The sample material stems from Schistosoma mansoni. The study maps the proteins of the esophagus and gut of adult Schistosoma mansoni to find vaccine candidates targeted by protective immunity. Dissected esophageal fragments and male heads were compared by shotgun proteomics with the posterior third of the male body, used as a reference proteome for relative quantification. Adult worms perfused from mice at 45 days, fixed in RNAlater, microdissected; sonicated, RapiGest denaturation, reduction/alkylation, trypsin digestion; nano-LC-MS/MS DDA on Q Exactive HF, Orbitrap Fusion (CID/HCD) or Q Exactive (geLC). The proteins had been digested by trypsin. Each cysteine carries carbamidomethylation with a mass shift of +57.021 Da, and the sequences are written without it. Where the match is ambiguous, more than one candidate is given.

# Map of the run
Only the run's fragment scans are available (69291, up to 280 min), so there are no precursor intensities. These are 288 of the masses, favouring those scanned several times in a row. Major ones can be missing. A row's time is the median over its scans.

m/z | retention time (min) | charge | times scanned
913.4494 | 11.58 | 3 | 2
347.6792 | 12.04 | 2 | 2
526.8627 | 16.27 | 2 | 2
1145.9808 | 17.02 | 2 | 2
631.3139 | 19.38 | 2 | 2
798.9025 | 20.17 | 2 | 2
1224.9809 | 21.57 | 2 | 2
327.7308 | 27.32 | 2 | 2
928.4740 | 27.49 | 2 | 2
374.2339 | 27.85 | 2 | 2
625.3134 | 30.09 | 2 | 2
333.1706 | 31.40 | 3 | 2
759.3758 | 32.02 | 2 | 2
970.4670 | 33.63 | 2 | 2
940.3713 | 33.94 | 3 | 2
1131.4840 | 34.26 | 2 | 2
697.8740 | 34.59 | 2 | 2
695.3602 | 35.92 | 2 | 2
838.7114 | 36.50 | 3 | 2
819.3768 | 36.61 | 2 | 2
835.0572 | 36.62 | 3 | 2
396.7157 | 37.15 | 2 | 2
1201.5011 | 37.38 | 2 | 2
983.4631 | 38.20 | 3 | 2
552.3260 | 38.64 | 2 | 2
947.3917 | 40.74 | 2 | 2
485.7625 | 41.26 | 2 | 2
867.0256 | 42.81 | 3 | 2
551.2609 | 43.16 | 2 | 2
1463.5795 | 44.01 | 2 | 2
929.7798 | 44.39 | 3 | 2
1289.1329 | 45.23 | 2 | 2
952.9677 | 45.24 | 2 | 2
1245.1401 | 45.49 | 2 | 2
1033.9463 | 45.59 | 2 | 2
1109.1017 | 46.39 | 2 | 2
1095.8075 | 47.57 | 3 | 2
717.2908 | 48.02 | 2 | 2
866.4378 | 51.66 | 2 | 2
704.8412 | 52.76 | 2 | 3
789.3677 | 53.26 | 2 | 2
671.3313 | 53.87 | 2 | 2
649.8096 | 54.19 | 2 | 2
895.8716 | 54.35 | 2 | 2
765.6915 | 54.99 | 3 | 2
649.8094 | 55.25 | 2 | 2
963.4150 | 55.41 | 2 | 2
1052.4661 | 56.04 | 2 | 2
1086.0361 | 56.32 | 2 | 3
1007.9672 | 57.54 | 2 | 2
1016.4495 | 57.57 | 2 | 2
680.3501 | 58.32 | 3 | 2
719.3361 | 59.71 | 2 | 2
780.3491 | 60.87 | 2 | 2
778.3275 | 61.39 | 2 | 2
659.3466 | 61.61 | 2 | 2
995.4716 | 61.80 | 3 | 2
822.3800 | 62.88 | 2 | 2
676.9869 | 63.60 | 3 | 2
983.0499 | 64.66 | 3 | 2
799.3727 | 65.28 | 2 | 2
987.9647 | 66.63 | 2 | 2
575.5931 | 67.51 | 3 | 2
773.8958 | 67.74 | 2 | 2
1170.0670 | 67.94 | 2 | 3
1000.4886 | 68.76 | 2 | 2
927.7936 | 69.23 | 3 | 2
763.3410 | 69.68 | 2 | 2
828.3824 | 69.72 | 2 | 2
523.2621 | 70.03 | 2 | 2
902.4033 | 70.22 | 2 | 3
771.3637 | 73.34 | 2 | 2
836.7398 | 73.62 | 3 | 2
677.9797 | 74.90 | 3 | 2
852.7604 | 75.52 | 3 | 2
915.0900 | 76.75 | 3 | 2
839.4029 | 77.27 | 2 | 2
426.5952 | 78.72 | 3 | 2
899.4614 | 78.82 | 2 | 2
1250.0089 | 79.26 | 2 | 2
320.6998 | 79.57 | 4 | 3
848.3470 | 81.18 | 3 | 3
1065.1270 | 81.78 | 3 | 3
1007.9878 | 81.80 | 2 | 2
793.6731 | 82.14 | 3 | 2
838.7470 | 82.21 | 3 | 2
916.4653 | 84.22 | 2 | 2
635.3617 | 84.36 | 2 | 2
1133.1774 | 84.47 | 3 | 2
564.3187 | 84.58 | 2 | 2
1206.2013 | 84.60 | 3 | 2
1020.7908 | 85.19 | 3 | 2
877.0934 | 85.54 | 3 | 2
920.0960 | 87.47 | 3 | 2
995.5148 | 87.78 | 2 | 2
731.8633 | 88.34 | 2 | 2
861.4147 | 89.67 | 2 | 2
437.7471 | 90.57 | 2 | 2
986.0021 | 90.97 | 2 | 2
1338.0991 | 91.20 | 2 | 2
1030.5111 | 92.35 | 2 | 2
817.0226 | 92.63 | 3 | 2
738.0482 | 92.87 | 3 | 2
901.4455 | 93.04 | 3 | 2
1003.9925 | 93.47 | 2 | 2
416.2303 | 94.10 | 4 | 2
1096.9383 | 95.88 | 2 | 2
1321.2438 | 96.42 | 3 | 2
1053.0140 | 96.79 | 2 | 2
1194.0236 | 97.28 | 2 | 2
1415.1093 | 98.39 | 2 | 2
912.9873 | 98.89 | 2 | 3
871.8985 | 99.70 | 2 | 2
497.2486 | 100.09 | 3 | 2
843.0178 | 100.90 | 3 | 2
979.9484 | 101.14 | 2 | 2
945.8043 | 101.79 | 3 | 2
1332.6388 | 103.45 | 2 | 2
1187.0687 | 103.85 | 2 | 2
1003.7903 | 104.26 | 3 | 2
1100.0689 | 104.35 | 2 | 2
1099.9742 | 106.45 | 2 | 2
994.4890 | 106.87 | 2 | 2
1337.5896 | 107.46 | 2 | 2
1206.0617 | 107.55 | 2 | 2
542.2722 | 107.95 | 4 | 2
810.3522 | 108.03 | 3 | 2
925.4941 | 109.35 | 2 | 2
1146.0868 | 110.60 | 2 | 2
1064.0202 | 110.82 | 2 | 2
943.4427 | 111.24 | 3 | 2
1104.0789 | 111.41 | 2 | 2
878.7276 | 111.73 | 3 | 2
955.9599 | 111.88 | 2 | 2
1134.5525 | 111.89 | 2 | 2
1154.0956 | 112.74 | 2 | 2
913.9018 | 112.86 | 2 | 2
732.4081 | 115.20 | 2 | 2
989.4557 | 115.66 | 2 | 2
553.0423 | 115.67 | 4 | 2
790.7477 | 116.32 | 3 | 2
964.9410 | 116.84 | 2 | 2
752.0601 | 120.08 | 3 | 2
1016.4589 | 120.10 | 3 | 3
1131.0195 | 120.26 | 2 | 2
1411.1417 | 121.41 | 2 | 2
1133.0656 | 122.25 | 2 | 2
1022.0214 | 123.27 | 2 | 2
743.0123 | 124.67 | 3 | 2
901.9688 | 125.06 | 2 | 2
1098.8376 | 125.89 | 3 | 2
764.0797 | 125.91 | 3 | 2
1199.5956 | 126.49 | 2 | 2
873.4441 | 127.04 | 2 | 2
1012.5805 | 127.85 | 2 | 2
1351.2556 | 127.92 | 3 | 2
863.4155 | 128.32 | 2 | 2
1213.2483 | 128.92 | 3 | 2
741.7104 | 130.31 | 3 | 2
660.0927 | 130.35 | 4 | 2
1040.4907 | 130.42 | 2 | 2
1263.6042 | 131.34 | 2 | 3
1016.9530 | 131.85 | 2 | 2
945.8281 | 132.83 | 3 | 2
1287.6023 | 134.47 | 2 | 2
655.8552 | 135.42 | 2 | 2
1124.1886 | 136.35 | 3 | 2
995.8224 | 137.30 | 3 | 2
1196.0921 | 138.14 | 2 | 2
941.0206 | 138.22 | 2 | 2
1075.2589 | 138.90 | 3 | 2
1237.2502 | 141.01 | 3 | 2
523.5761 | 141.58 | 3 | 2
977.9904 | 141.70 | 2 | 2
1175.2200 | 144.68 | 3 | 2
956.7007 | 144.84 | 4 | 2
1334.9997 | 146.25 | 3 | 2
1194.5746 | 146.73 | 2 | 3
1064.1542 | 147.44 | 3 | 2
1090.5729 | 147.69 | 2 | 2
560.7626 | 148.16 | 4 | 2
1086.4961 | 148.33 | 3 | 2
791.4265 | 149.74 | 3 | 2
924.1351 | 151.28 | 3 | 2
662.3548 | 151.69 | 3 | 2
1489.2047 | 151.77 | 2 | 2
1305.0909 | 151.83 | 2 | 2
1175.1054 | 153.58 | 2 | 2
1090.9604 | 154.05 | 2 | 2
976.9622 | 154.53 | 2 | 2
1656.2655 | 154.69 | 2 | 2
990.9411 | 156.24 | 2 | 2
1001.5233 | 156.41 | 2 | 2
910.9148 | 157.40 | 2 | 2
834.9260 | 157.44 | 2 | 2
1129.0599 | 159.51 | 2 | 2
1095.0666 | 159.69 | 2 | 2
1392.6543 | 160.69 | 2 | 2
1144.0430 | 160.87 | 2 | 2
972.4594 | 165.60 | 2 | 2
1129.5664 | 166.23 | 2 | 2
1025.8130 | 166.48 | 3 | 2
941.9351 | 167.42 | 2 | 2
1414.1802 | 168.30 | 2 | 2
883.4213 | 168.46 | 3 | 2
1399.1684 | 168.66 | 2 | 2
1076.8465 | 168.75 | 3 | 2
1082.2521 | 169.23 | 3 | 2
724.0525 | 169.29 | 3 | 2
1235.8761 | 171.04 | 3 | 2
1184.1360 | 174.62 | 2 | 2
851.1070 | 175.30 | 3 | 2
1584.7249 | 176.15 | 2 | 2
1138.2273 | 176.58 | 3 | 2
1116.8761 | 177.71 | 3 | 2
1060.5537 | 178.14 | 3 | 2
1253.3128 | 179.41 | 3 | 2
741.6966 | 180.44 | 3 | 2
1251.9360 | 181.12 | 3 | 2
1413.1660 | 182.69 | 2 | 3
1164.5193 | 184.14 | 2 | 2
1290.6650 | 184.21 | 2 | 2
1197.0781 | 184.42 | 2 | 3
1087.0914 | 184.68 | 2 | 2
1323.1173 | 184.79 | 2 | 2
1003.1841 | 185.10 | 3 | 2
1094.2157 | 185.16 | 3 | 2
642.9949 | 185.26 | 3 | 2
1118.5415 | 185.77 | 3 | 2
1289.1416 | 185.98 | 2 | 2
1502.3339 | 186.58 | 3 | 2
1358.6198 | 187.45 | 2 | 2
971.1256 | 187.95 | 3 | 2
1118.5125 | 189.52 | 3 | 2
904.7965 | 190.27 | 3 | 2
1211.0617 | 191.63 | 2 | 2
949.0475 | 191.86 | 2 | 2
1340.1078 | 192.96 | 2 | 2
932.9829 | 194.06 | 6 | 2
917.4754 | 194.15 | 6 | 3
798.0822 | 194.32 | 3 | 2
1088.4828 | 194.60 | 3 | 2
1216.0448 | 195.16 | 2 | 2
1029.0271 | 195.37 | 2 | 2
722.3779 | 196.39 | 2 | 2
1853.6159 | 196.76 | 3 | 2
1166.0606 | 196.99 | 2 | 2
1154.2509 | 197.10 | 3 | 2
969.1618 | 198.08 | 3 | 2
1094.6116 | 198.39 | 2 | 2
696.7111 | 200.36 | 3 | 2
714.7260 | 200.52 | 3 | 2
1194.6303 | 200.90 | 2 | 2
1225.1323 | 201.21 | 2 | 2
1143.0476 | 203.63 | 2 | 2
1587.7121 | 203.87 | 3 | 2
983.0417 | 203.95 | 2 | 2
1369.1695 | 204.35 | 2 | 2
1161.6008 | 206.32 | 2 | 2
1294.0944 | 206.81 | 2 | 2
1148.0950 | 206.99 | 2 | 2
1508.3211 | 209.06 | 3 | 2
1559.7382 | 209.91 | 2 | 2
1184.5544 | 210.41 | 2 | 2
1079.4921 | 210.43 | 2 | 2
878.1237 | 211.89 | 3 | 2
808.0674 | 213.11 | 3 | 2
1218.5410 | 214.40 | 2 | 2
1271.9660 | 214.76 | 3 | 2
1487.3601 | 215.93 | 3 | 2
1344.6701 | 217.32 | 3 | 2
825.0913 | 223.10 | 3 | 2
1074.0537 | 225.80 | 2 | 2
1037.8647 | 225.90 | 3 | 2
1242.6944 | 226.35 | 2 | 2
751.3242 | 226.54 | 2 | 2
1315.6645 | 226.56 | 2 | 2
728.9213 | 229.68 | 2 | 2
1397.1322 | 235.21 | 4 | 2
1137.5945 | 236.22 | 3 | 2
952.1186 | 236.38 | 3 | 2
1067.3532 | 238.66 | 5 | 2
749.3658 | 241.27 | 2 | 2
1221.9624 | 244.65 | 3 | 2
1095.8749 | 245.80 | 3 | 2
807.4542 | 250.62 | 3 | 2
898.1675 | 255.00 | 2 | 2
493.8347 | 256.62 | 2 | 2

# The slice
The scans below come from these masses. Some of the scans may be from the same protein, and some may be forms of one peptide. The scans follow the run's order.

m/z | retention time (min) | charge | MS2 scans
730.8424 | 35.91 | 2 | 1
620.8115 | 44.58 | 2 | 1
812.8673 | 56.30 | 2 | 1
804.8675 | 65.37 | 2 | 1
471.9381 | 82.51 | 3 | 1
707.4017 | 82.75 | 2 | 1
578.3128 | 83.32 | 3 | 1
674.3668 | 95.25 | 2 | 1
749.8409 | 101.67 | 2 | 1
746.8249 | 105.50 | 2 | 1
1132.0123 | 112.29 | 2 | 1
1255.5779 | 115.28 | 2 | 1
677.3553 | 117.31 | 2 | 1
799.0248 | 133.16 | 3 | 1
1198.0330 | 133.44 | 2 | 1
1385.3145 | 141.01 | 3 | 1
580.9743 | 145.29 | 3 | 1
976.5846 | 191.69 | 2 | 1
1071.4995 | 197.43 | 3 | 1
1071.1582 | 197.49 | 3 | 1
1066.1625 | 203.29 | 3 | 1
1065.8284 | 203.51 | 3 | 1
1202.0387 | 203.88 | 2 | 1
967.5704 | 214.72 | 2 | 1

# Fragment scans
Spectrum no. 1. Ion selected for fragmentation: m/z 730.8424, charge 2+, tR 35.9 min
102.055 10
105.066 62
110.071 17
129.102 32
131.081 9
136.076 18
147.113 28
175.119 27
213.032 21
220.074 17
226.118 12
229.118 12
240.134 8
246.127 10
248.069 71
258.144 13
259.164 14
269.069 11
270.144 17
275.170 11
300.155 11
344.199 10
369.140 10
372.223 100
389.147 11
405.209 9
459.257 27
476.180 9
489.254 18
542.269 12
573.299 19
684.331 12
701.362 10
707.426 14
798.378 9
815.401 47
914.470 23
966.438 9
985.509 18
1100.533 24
Fragment annotation:
147.113 → y1 +K
275.170 → y3 +GA
372.223 → y4 +P
459.257 → y5 +S
573.299 → y6 +N
701.362 → y7 +Q
815.401 → y8 +N
914.470 → y9 +V
985.509 → y10 +A
1100.533 → y11 +D
248.069 → b2 +SC
476.180 → b4 +LD
129.102 → y1-H2O
258.144 → y3-NH3
684.331 → y7-NH3
798.378 → y8-NH3
220.074 → a2
226.118 → int PGA
229.118 → int LD
300.155 → int LDA
389.147 → int CLD
Candidate peptides: {"SCLDAVNQNSPGAK": "almost certain"}

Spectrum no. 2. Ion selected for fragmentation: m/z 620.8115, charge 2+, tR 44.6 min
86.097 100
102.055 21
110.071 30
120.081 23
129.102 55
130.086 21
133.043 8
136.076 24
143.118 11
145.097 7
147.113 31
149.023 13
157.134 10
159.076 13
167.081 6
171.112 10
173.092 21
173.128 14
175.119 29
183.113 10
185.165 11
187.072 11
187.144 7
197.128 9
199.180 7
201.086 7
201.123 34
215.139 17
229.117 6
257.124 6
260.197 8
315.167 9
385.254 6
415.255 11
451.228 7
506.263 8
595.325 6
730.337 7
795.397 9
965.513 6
Fragment annotation:
175.119 → y1 +R
965.513 → y9
86.097 → immonium L/I
Candidate peptides: {"QM[Oxidation]TSTVSTLTR": "about even", "KADFDMCLLK": "less likely"}
More than one sequence is compatible with the scan.

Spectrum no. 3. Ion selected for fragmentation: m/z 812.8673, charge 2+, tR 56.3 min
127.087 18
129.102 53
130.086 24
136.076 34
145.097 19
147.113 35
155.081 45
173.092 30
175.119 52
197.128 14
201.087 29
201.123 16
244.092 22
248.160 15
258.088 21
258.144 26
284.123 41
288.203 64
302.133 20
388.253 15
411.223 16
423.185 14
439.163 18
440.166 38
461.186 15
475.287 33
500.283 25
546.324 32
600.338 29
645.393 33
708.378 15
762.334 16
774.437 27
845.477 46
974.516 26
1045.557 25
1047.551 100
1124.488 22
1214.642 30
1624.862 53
Fragment annotation:
175.119 → y1 +R
288.203 → y2 +L
500.283 → y4 +PD
708.378 → y6 +AH
1047.551 → y9 +PLE
284.123 → int DAP
411.223 → int APLE
Candidate peptides: {"M[Oxidation]EDDAPLEAHPDLR": "highly likely"}

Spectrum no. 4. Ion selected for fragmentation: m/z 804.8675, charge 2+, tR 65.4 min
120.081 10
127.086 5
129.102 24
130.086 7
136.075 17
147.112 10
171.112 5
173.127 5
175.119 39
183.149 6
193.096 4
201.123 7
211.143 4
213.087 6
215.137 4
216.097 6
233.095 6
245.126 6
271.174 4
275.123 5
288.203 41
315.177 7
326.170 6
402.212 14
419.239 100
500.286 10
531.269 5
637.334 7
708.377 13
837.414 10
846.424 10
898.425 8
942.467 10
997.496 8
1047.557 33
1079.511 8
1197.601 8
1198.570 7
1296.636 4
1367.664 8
Compared with scan 3, this peptide measures about 16.00 Da lighter. Shared peaks include that scan's y1, y2, y4, y6 and y9.
Fragment annotation:
175.119 → y1 +R
288.203 → y2 +L
500.286 → y4 +PD
708.377 → y6 +AH
837.414 → y7 +E
1047.557 → y9 +PL
271.174 → y2-NH3
233.095 → a2
326.170 → int PDL
Candidate peptides: {"MEDDAPLEAHPDLR": "almost certain"}

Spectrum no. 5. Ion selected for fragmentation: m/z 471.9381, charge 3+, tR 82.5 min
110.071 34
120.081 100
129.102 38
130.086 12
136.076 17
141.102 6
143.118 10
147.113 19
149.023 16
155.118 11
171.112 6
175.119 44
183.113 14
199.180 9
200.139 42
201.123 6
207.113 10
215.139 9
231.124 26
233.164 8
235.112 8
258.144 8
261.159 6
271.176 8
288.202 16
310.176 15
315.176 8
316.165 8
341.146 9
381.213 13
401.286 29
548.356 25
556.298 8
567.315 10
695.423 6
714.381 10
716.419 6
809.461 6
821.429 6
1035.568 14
Fragment annotation:
175.119 → y1 +R
288.202 → y2 +L
401.286 → y3 +L
548.356 → y4 +F
695.423 → y5 +F
809.461 → y6 +N
1035.568 → y8 +PE
271.176 → y2-NH3
233.164 → int FL-CO
261.159 → int FL
341.146 → int PEN
110.071 → immonium H
120.081 → immonium F
Candidate peptides: {"IKHPENFFLLR": "almost certain"}

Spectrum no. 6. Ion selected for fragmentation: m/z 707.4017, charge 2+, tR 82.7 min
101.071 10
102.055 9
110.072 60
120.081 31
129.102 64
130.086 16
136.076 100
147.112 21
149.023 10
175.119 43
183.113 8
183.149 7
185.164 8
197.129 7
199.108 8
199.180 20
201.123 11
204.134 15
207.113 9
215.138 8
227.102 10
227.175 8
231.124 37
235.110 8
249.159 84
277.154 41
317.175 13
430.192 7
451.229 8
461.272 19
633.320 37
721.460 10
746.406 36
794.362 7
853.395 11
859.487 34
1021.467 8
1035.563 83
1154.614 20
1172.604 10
Fragment annotation:
175.119 → y1 +R
1035.563 → y8
1172.604 → y9 +H
1154.614 → y9-H2O
102.055 → immonium E
110.072 → immonium H
120.081 → immonium F
Candidate peptides: {"IKHPENFFLLR": "highly likely"}

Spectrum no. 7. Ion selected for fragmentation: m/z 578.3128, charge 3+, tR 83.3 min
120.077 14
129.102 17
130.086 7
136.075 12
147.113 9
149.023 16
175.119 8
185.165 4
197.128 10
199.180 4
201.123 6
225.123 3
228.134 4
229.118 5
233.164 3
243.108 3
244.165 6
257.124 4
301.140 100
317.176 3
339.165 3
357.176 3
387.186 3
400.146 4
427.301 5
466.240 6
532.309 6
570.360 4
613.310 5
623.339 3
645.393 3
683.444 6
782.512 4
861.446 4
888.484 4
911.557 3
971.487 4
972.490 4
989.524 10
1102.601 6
Fragment annotation:
147.113 → y1 +K
532.309 → y4 +KQE
645.393 → y5 +I
888.484 → y7 +NE
989.524 → y8 +T
1102.601 → y9 +L
129.102 → y1-H2O
130.086 → y1-NH3
387.186 → y3-NH3
972.490 → y8-NH3
225.123 → b2-NH3
339.165 → b3-NH3
466.240 → b4-H2O
613.310 → b5-H2O
357.176 → int NEI
Candidate peptides: {"QLNQFLTNEIKQEK": "highly likely"}

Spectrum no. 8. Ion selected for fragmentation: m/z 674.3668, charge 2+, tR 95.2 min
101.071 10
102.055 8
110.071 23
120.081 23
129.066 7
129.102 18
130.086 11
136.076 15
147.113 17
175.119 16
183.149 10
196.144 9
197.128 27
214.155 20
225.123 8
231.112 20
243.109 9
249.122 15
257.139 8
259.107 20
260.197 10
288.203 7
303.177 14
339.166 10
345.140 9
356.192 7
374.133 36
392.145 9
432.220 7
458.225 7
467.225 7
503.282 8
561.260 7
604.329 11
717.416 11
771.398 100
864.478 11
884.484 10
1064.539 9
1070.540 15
Compared with scan 7, this peptide measures about 385.20 Da lighter. Recurring here: that scan's y1. Moved by the same mass: scan 7's y5 to 260.197 (y2 here), y7 to 503.282 (y4 here), y8 to 604.329 (y5 here), y9 to 717.416 (y6 here).
Fragment annotation:
147.113 → y1 +K
260.197 → y2 +I
503.282 → y4 +NE
604.329 → y5 +T
717.416 → y6 +L
864.478 → y7 +F
356.192 → b3 +QLN
129.102 → y1-H2O
130.086 → y1-NH3
225.123 → b2-NH3
339.166 → b3-NH3
467.225 → b4-NH3
101.071 → a1
214.155 → a2
345.140 → int TNE
458.225 → int LTNE
102.055 → immonium E
120.081 → immonium F
Candidate peptides: {"QLNQFLTNEIK": "almost certain"}
Probably mixed in: EFDALPIEEQR [z=2] - y1 175.119, y2 303.177, b3 392.145, y3 432.220, y4 561.260, y6 771.398, y7 884.484, y9 1070.540

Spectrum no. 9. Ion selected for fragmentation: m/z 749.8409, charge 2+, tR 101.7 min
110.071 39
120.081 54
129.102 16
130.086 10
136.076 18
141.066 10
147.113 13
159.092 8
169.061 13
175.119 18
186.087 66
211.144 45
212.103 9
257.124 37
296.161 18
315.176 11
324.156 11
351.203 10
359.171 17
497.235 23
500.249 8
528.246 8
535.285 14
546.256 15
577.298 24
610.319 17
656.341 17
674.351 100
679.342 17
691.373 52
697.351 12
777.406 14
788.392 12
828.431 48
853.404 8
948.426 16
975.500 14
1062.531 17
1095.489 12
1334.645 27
Fragment annotation:
147.113 → y1 +K
351.203 → y3 +GF
577.298 → y5 +PE
674.351 → y6 +P
788.392 → y7 +N
948.426 → y8 +C
1095.489 → y9 +F
186.087 → b2 +AN
257.124 → b3 +A
129.102 → y1-H2O
130.086 → y1-NH3
656.341 → y6-H2O
169.061 → b2-NH3
212.103 → int NP
324.156 → int PPE
528.246 → int PPEGF
120.081 → immonium F
Candidate peptides: {"ANAFFCNPPEGFK": "almost certain"}

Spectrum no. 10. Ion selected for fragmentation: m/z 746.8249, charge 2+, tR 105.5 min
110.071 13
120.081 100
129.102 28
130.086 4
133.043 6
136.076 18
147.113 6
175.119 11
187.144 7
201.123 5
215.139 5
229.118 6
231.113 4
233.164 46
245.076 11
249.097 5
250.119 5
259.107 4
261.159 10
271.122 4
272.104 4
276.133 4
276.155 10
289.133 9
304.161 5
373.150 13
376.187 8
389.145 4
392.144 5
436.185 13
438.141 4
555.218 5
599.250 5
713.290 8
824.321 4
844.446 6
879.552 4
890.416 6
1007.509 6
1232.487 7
Fragment annotation:
276.155 → y2 +KE
436.185 → y3 +C
599.250 → y4 +Y
713.290 → y5 +N
1232.487 → y9
261.159 → b2 +FL
376.187 → b3 +D
824.321 → y6-NH3
233.164 → a2
201.123 → int LD-CO
229.118 → int LD
245.076 → int DE
276.133 → int FQ
289.133 → int CK
392.144 → int DEF
438.141 → int NYC
120.081 → immonium F
133.043 → immonium C(cam)
136.076 → immonium Y
Candidate peptides: {"FLDEFQNYCKE": "almost certain"}

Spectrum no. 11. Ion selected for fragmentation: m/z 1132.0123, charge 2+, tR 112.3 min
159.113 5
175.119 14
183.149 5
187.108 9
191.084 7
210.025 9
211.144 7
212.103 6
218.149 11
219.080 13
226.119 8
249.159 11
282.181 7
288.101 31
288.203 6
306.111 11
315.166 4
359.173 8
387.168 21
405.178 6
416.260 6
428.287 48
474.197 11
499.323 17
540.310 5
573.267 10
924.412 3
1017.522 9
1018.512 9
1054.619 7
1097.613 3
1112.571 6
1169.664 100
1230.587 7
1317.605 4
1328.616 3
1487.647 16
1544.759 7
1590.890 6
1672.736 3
Fragment annotation:
175.119 → y1 +R
288.203 → y2 +I
416.260 → y3 +Q
1018.512 → y8
1230.587 → y10 +PD
1317.605 → y11 +S
1544.759 → y14 +GGL
Candidate peptides: {"IFCCHGGLSPDLQN[Deamidated]MDQIR picked at isotope +1": "about even", "IFCCHGGLSPDLQ[Deamidated]NMDQIR picked at isotope +1": "less likely"}

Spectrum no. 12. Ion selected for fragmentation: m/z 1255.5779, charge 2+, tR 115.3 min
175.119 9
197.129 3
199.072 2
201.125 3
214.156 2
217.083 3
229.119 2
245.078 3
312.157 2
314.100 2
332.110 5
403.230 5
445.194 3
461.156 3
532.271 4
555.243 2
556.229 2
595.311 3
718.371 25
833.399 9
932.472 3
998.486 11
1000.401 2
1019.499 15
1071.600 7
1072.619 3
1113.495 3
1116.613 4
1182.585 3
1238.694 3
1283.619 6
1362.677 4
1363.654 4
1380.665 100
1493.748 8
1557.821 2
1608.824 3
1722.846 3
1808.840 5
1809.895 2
Fragment annotation:
175.119 → y1 +R
403.230 → y3 +VE
532.271 → y4 +E
718.371 → y6 +SV
833.399 → y7 +D
932.472 → y8 +V
1019.499 → y9 +S
1283.619 → y11 +TY
1380.665 → y12 +P
1493.748 → y13 +L
312.157 → b3-NH3
555.243 → b5-H2O
556.229 → b5-NH3
214.156 → a2
199.072 → int SE-H2O
201.125 → int LS
217.083 → int SE
229.119 → int VE
245.078 → int ED
314.100 → int SED-H2O
332.110 → int SED
445.194 → int LSED
Candidate peptides: {"QLSEDESNNLPTYSVDSVEVER": "almost certain"}

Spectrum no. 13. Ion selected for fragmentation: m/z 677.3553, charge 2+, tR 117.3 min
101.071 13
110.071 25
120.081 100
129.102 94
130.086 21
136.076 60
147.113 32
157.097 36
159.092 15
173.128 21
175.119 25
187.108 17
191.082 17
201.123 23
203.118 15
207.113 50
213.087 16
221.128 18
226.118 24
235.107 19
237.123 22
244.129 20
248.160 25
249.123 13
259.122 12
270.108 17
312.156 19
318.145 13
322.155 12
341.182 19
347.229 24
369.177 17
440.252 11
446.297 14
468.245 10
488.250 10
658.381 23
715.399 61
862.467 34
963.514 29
Fragment annotation:
147.113 → y1 +K
248.160 → y2 +T
347.229 → y3 +V
446.297 → y4 +V
658.381 → y6 +PD
715.399 → y7 +G
862.467 → y8 +F
963.514 → y9 +T
157.097 → b2 +GV
244.129 → b3 +S
130.086 → y1-NH3
226.118 → b3-H2O
129.102 → a2
173.128 → int VT-CO
187.108 → int VS
201.123 → int VT
207.113 → int SF-CO
213.087 → int PD
221.128 → int FT-CO
235.107 → int SF
249.123 → int FT
270.108 → int GPD
312.156 → int PDV
369.177 → int GPDV
120.081 → immonium F
Candidate peptides: {"GVSFTFGPDVVTK": "almost certain"}

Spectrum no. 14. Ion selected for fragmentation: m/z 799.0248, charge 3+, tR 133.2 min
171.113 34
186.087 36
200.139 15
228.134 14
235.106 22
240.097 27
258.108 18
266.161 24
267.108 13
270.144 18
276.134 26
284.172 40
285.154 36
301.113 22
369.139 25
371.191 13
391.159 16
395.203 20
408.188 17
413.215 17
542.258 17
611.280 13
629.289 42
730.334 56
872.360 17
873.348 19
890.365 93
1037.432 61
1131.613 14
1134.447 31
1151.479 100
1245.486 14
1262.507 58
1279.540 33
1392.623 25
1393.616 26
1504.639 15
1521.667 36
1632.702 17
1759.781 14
Fragment annotation:
284.172 → y2 +HK
413.215 → y3 +E
542.258 → y4 +E
629.289 → y5 +S
730.334 → y6 +T
890.365 → y7 +C
1037.432 → y8 +F
1151.479 → y9 +N
1279.540 → y10 +Q
1392.623 → y11 +L
1521.667 → y12 +E
171.113 → b2 +GL
285.154 → b3 +N
266.161 → y2-H2O
395.203 → y3-H2O
611.280 → y5-H2O
872.360 → y7-H2O
873.348 → y7-NH3
1134.447 → y9-NH3
1262.507 → y10-NH3
1504.639 → y12-NH3
1632.702 → y13-NH3
1759.781 → y14-H2O
186.087 → int NA
200.139 → int LN-CO
228.134 → int LN
240.097 → int QE-H2O
258.108 → int QE
267.108 → int EH
276.134 → int FQ
301.113 → int NAD
371.191 → int QEL
391.159 → int DFQ
1393.616 → y11 isotope
Candidate peptides: {"GLNADFQQELQNFCTSEEHK": "almost certain"}

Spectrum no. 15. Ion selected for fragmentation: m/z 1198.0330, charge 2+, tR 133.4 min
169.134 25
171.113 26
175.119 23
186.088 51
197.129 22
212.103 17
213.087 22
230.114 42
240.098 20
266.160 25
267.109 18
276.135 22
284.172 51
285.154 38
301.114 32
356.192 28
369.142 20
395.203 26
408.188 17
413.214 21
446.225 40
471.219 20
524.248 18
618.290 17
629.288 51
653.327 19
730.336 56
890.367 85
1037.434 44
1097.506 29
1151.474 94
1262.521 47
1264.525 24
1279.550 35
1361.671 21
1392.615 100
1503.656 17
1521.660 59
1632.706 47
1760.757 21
Same neutral mass as scan 14, at another charge and at about the same time. Recurring here: scan 14's y3, y5, y6, y7, y8, y9, y11 and y12.
Fragment annotation:
284.172 → y2 +HK
413.214 → y3 +E
629.288 → y5 +SE
730.336 → y6 +T
890.367 → y7 +C
1037.434 → y8 +F
1151.474 → y9 +N
1392.615 → y11 +LQ
1521.660 → y12 +E
171.113 → b2 +GL
285.154 → b3 +N
356.192 → b4 +A
471.219 → b5 +D
618.290 → b6 +F
266.160 → y2-H2O
395.203 → y3-H2O
524.248 → y4-H2O
1503.656 → y12-H2O
1632.706 → y13-NH3
1760.757 → y14-NH3
186.088 → int NA
267.109 → int EH
276.135 → int FQ
301.114 → int NAD
Candidate peptides: {"GLNADFQQELQNFCTSEEHK": "almost certain"}

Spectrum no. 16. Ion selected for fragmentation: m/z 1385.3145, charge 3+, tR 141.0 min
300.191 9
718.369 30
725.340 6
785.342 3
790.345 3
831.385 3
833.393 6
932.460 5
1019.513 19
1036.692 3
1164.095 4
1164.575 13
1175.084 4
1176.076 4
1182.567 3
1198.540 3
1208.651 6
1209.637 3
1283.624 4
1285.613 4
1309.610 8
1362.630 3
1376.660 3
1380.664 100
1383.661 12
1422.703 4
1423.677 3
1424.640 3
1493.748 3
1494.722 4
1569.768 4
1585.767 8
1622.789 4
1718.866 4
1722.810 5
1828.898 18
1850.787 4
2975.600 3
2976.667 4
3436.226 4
Fragment annotation:
718.369 → y6
833.393 → y7 +D
932.460 → y8 +V
1019.513 → y9 +S
1182.567 → y10 +Y
1283.624 → y11 +T
1380.664 → y12 +P
1493.748 → y13 +L
300.191 → b3 +SLV
1164.575 → y10-H2O
1362.630 → y12-H2O
790.345 → b7-H2O
1309.610 → b12-H2O
Candidate peptides: {"SLVFNCSLPGHDADKQLSEDESNNLPTYSVDSVEVER picked at isotope +3": "about even", "SLVFNCSLPGHDADKQLSEDESN[Deamidated]NLPTYSVDSVEVER picked at isotope +2": "less likely", "SLVFNCSLPGHDADKQLSEDESNN[Deamidated]LPTYSVDSVEVER picked at isotope +2": "less likely"}
A deamidated peptide is hard to tell from a heavier isotope of the unmodified one.

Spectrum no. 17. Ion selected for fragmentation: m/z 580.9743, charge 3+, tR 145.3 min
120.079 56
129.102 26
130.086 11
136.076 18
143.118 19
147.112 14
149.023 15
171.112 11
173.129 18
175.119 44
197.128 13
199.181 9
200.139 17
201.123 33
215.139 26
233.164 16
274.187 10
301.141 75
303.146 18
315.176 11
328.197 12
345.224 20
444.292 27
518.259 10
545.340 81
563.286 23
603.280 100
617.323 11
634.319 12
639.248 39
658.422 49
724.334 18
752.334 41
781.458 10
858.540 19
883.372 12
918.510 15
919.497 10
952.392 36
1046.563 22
Fragment annotation:
175.119 → y1 +R
345.224 → y3 +VA
444.292 → y4 +V
545.340 → y5 +T
658.422 → y6 +L
858.540 → y8 +SL
639.248 → b6
752.334 → b7 +I
883.372 → b8 +M
328.197 → y3-NH3
952.392 → b9-H2O
724.334 → a7
Candidate peptides: {"NANHSDIMSLLTVVAR": "almost certain"}

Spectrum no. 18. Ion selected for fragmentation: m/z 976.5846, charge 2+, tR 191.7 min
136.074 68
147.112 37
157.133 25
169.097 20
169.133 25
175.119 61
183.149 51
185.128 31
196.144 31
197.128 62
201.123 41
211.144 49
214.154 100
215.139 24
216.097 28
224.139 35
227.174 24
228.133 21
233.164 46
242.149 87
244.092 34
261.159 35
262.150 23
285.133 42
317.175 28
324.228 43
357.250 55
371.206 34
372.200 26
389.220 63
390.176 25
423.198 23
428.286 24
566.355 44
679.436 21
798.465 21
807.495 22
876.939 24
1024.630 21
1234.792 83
Fragment annotation:
147.112 → y1 +K
357.250 → y3 +PL
428.286 → y4 +A
798.465 → y7 +ELQ
1024.630 → y9 +LL
1234.792 → y11 +PI
242.149 → b2 +QI
389.220 → b3 +F
224.139 → b2-H2O
371.206 → b3-H2O
214.154 → a2
324.228 → int PIL
566.355 → int PILLE
679.436 → int PILLEL
Candidate peptides: {"QIFLSQPILLELQAPLK picked at isotope +1": "almost certain"}

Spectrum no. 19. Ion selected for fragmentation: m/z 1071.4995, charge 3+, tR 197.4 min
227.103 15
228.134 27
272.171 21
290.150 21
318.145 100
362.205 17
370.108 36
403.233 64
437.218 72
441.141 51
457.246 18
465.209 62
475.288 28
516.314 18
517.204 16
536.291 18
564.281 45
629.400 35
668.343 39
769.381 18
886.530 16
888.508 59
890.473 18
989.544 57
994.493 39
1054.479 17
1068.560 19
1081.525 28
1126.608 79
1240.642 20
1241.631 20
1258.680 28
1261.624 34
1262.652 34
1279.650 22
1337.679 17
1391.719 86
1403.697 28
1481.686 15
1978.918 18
Fragment annotation:
403.233 → y3 +VER
516.314 → y4 +L
629.400 → y5 +L
888.508 → y7 +MQ
989.544 → y8 +T
1126.608 → y9 +H
1240.642 → y10 +N
1403.697 → y11 +Y
318.145 → int PGY
564.281 → int PGYFV
Candidate peptides: {"IPGYFVYTDLFDDDM[Oxidation]YNHTMQLLVER picked at isotope +1": "more likely than not", "IP[Oxidation]GYFVYTDLFDDDMYNHTMQLLVER picked at isotope +1": "less likely"}
Too few site-determining ions to place the modification firmly.

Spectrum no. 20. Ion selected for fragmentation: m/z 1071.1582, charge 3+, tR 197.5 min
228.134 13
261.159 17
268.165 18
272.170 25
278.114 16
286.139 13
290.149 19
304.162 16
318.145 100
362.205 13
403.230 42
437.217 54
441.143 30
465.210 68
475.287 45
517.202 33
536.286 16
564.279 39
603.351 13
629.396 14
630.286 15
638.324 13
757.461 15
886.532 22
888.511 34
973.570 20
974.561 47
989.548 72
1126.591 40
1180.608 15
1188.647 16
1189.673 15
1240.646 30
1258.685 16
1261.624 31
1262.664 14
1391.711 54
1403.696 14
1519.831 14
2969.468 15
Fragment annotation:
304.162 → y2 +ER
403.230 → y3 +V
629.396 → y5 +LL
757.461 → y6 +Q
888.511 → y7 +M
989.548 → y8 +T
1126.591 → y9 +H
1240.646 → y10 +N
1403.696 → y11 +Y
268.165 → b3 +IPG
318.145 → int PGY
465.210 → int PGYF
564.279 → int PGYFV
Candidate peptides: {"IPGYFVYTDLFDDDM[Oxidation]YNHTMQLLVER": "highly likely"}

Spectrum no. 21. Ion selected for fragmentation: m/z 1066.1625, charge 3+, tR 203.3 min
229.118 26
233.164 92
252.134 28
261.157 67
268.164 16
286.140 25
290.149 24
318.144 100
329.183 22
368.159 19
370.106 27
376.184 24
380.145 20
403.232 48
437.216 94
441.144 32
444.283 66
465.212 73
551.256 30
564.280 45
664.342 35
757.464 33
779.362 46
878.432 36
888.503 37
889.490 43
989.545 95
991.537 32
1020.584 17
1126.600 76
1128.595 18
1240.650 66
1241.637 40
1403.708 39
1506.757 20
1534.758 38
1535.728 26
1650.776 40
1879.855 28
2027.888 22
Fragment annotation:
403.232 → y3 +VER
757.464 → y6 +QLL
888.503 → y7 +M
989.545 → y8 +T
1126.600 → y9 +H
1240.650 → y10 +N
1403.708 → y11 +Y
1534.758 → y12 +M
1879.855 → y15 +DDD
268.164 → b3 +IPG
318.144 → int PGY
380.145 → int YTD
465.212 → int PGYF
564.280 → int PGYFV
Candidate peptides: {"IPGYFVYTDLFDDDMYNHTMQLLVER picked at isotope +1": "highly likely", "IPGYFVYTDLFDDDMYN[Deamidated]HTMQLLVER": "less likely"}
A deamidated peptide is hard to tell from a heavier isotope of the unmodified one.

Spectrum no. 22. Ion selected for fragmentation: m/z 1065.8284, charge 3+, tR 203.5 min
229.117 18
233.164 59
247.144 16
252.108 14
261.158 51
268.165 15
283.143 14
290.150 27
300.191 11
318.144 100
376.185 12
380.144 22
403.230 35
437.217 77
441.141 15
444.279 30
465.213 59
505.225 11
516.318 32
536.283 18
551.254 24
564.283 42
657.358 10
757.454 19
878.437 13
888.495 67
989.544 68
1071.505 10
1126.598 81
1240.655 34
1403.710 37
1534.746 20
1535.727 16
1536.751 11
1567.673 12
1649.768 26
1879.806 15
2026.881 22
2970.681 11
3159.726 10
Against scan 20, the neutral mass is about 15.99 Da lighter. Recurring here: that scan's b3, y3, y6, y7, y8, y9, y10 and y11.
Fragment annotation:
403.230 → y3 +VER
516.318 → y4 +L
757.454 → y6 +QL
888.495 → y7 +M
989.544 → y8 +T
1126.598 → y9 +H
1240.655 → y10 +N
1403.710 → y11 +Y
1534.746 → y12 +M
1649.768 → y13 +D
1879.806 → y15 +DD
2026.881 → y16 +F
268.165 → b3 +IPG
318.144 → int PGY
376.185 → int DLF
380.144 → int YTD
465.213 → int PGYF
564.283 → int PGYFV
Candidate peptides: {"IPGYFVYTDLFDDDMYNHTMQLLVER": "almost certain"}

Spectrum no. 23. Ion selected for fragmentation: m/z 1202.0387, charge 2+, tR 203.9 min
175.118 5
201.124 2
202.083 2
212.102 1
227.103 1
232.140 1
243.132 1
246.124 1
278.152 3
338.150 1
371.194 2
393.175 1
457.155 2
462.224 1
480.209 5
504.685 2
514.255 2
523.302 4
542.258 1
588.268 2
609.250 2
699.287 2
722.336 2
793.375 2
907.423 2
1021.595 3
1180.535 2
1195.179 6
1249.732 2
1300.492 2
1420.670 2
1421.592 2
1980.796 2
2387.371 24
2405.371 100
Fragment annotation:
278.152 → y2 +MK
393.175 → y3 +D
480.209 → y4 +S
609.250 → y5 +E
722.336 → y6 +L
793.375 → y7 +A
907.423 → y8 +N
1180.535 → y10 +LC
202.083 → b2 +NS
Candidate peptides: {"NSSSGSWFIQELCNALESDMK": "highly likely"}

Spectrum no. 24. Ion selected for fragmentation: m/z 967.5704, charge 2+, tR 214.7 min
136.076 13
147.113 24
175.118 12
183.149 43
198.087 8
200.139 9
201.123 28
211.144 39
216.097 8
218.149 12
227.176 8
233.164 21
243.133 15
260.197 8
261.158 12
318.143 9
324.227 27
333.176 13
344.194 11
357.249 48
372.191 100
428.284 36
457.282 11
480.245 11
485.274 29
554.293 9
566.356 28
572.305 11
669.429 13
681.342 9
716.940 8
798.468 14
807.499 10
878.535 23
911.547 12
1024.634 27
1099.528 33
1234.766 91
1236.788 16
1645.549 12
Fragment annotation:
147.113 → y1 +K
260.197 → y2 +L
357.249 → y3 +P
428.284 → y4 +A
669.429 → y6 +LQ
798.468 → y7 +E
911.547 → y8 +L
1024.634 → y9 +L
1234.766 → y11 +PI
372.191 → b3 +[Gln->pyro-Glu]-QIF
485.274 → b4 +L
572.305 → b5 +S
554.293 → b5-H2O
344.194 → a3
457.282 → a4
183.149 → int PI-CO
198.087 → int SQ-H2O
201.123 → int LS
211.144 → int PI
216.097 → int SQ
227.176 → int IL
233.164 → int IF-CO
243.133 → int LE
261.158 → int IF
324.227 → int PIL
566.356 → int PILLE
Candidate peptides: {"[Gln->pyro-Glu]-QIFLSQPILLELQAPLK": "almost certain"}

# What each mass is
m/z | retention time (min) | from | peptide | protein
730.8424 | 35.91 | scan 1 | SCLDAVNQNSPGAK | Ras-related GTP binding rag A,B/gtr1 (G4V5J2)
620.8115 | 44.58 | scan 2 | QM[Oxidation]TSTVSTLTR (uncertain) | Caspase-3 (C4Q500), if the peptide is right
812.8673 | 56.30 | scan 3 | M[Oxidation]EDDAPLEAHPDLR | Complement component 1 Q subcomponent-binding protein, mitochondrial (A0A5K4FBN8)
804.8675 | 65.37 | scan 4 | MEDDAPLEAHPDLR | Complement component 1 Q subcomponent-binding protein, mitochondrial (A0A5K4FBN8)
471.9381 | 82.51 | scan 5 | IKHPENFFLLR | Serine/threonine-protein phosphatase (G4V7P4)
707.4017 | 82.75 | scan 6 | IKHPENFFLLR | Serine/threonine-protein phosphatase (G4V7P4)
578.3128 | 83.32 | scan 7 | QLNQFLTNEIKQEK | Complement component 1 Q subcomponent-binding protein, mitochondrial (A0A5K4FBN8)
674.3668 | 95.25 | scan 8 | QLNQFLTNEIK | Complement component 1 Q subcomponent-binding protein, mitochondrial (A0A5K4FBN8)
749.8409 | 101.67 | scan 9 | ANAFFCNPPEGFK | Complement component 1 Q subcomponent-binding protein, mitochondrial (A0A5K4FBN8)
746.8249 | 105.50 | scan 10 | FLDEFQNYCKE | Complement component 1 Q subcomponent-binding protein, mitochondrial (A0A5K4FBN8)
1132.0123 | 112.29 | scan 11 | IFCCHGGLSPDLQN[Deamidated]MDQIR picked at isotope +1 (only a guess) | Serine/threonine-protein phosphatase (G4V7P4), if the peptide is right
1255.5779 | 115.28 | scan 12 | QLSEDESNNLPTYSVDSVEVER | Complement component 1 Q subcomponent-binding protein, mitochondrial (A0A5K4FBN8)
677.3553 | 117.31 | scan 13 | GVSFTFGPDVVTK | Serine/threonine-protein phosphatase (G4V7P4)
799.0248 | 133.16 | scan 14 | GLNADFQQELQNFCTSEEHK | Complement component 1 Q subcomponent-binding protein, mitochondrial (A0A5K4FBN8)
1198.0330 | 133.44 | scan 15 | GLNADFQQELQNFCTSEEHK | Complement component 1 Q subcomponent-binding protein, mitochondrial (A0A5K4FBN8)
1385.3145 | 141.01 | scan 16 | SLVFNCSLPGHDADKQLSEDESNNLPTYSVDSVEVER picked at isotope +3 (uncertain) | Complement component 1 Q subcomponent-binding protein, mitochondrial (A0A5K4FBN8)
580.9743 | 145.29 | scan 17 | NANHSDIMSLLTVVAR | Caspase-3 (C4Q500)
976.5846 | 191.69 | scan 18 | QIFLSQPILLELQAPLK picked at isotope +1 | Serine/threonine-protein phosphatase (G4V7P4)
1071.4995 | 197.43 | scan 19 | IPGYFVYTDLFDDDM[Oxidation]YNHTMQLLVER picked at isotope +1 (site uncertain) | Complement component 1 Q subcomponent-binding protein, mitochondrial (A0A5K4FBN8)
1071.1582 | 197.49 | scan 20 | IPGYFVYTDLFDDDM[Oxidation]YNHTMQLLVER | Complement component 1 Q subcomponent-binding protein, mitochondrial (A0A5K4FBN8)
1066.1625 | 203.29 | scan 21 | IPGYFVYTDLFDDDMYNHTMQLLVER picked at isotope +1 | Complement component 1 Q subcomponent-binding protein, mitochondrial (A0A5K4FBN8)
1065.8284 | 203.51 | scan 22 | IPGYFVYTDLFDDDMYNHTMQLLVER | Complement component 1 Q subcomponent-binding protein, mitochondrial (A0A5K4FBN8)
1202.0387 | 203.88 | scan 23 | NSSSGSWFIQELCNALESDMK | Caspase-3 (C4Q500)
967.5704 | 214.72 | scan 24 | [Gln->pyro-Glu]-QIFLSQPILLELQAPLK | Serine/threonine-protein phosphatase (G4V7P4)

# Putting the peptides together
- Scans 3, 4, 7, 8, 9, 10, 12, 14, 15, 16, 19, 20, 21 and 22: 9 peptides of Complement component 1 Q subcomponent-binding protein, mitochondrial (A0A5K4FBN8). These scans cover residues 47-73, 119-132, 142-224 and 229-239 of its 239 residues.
- Scans 5, 6, 13, 18 and 24: 3 peptides of Serine/threonine-protein phosphatase (G4V7P4). These scans cover residues 42-58, 110-120 and 220-232 of its 322 residues. Scan 11 may belong here too.
- Scans 17 and 23: 2 peptides of Caspase-3 (C4Q500). These scans cover residues 221-257 of its 296 residues. Scan 2 may belong here too.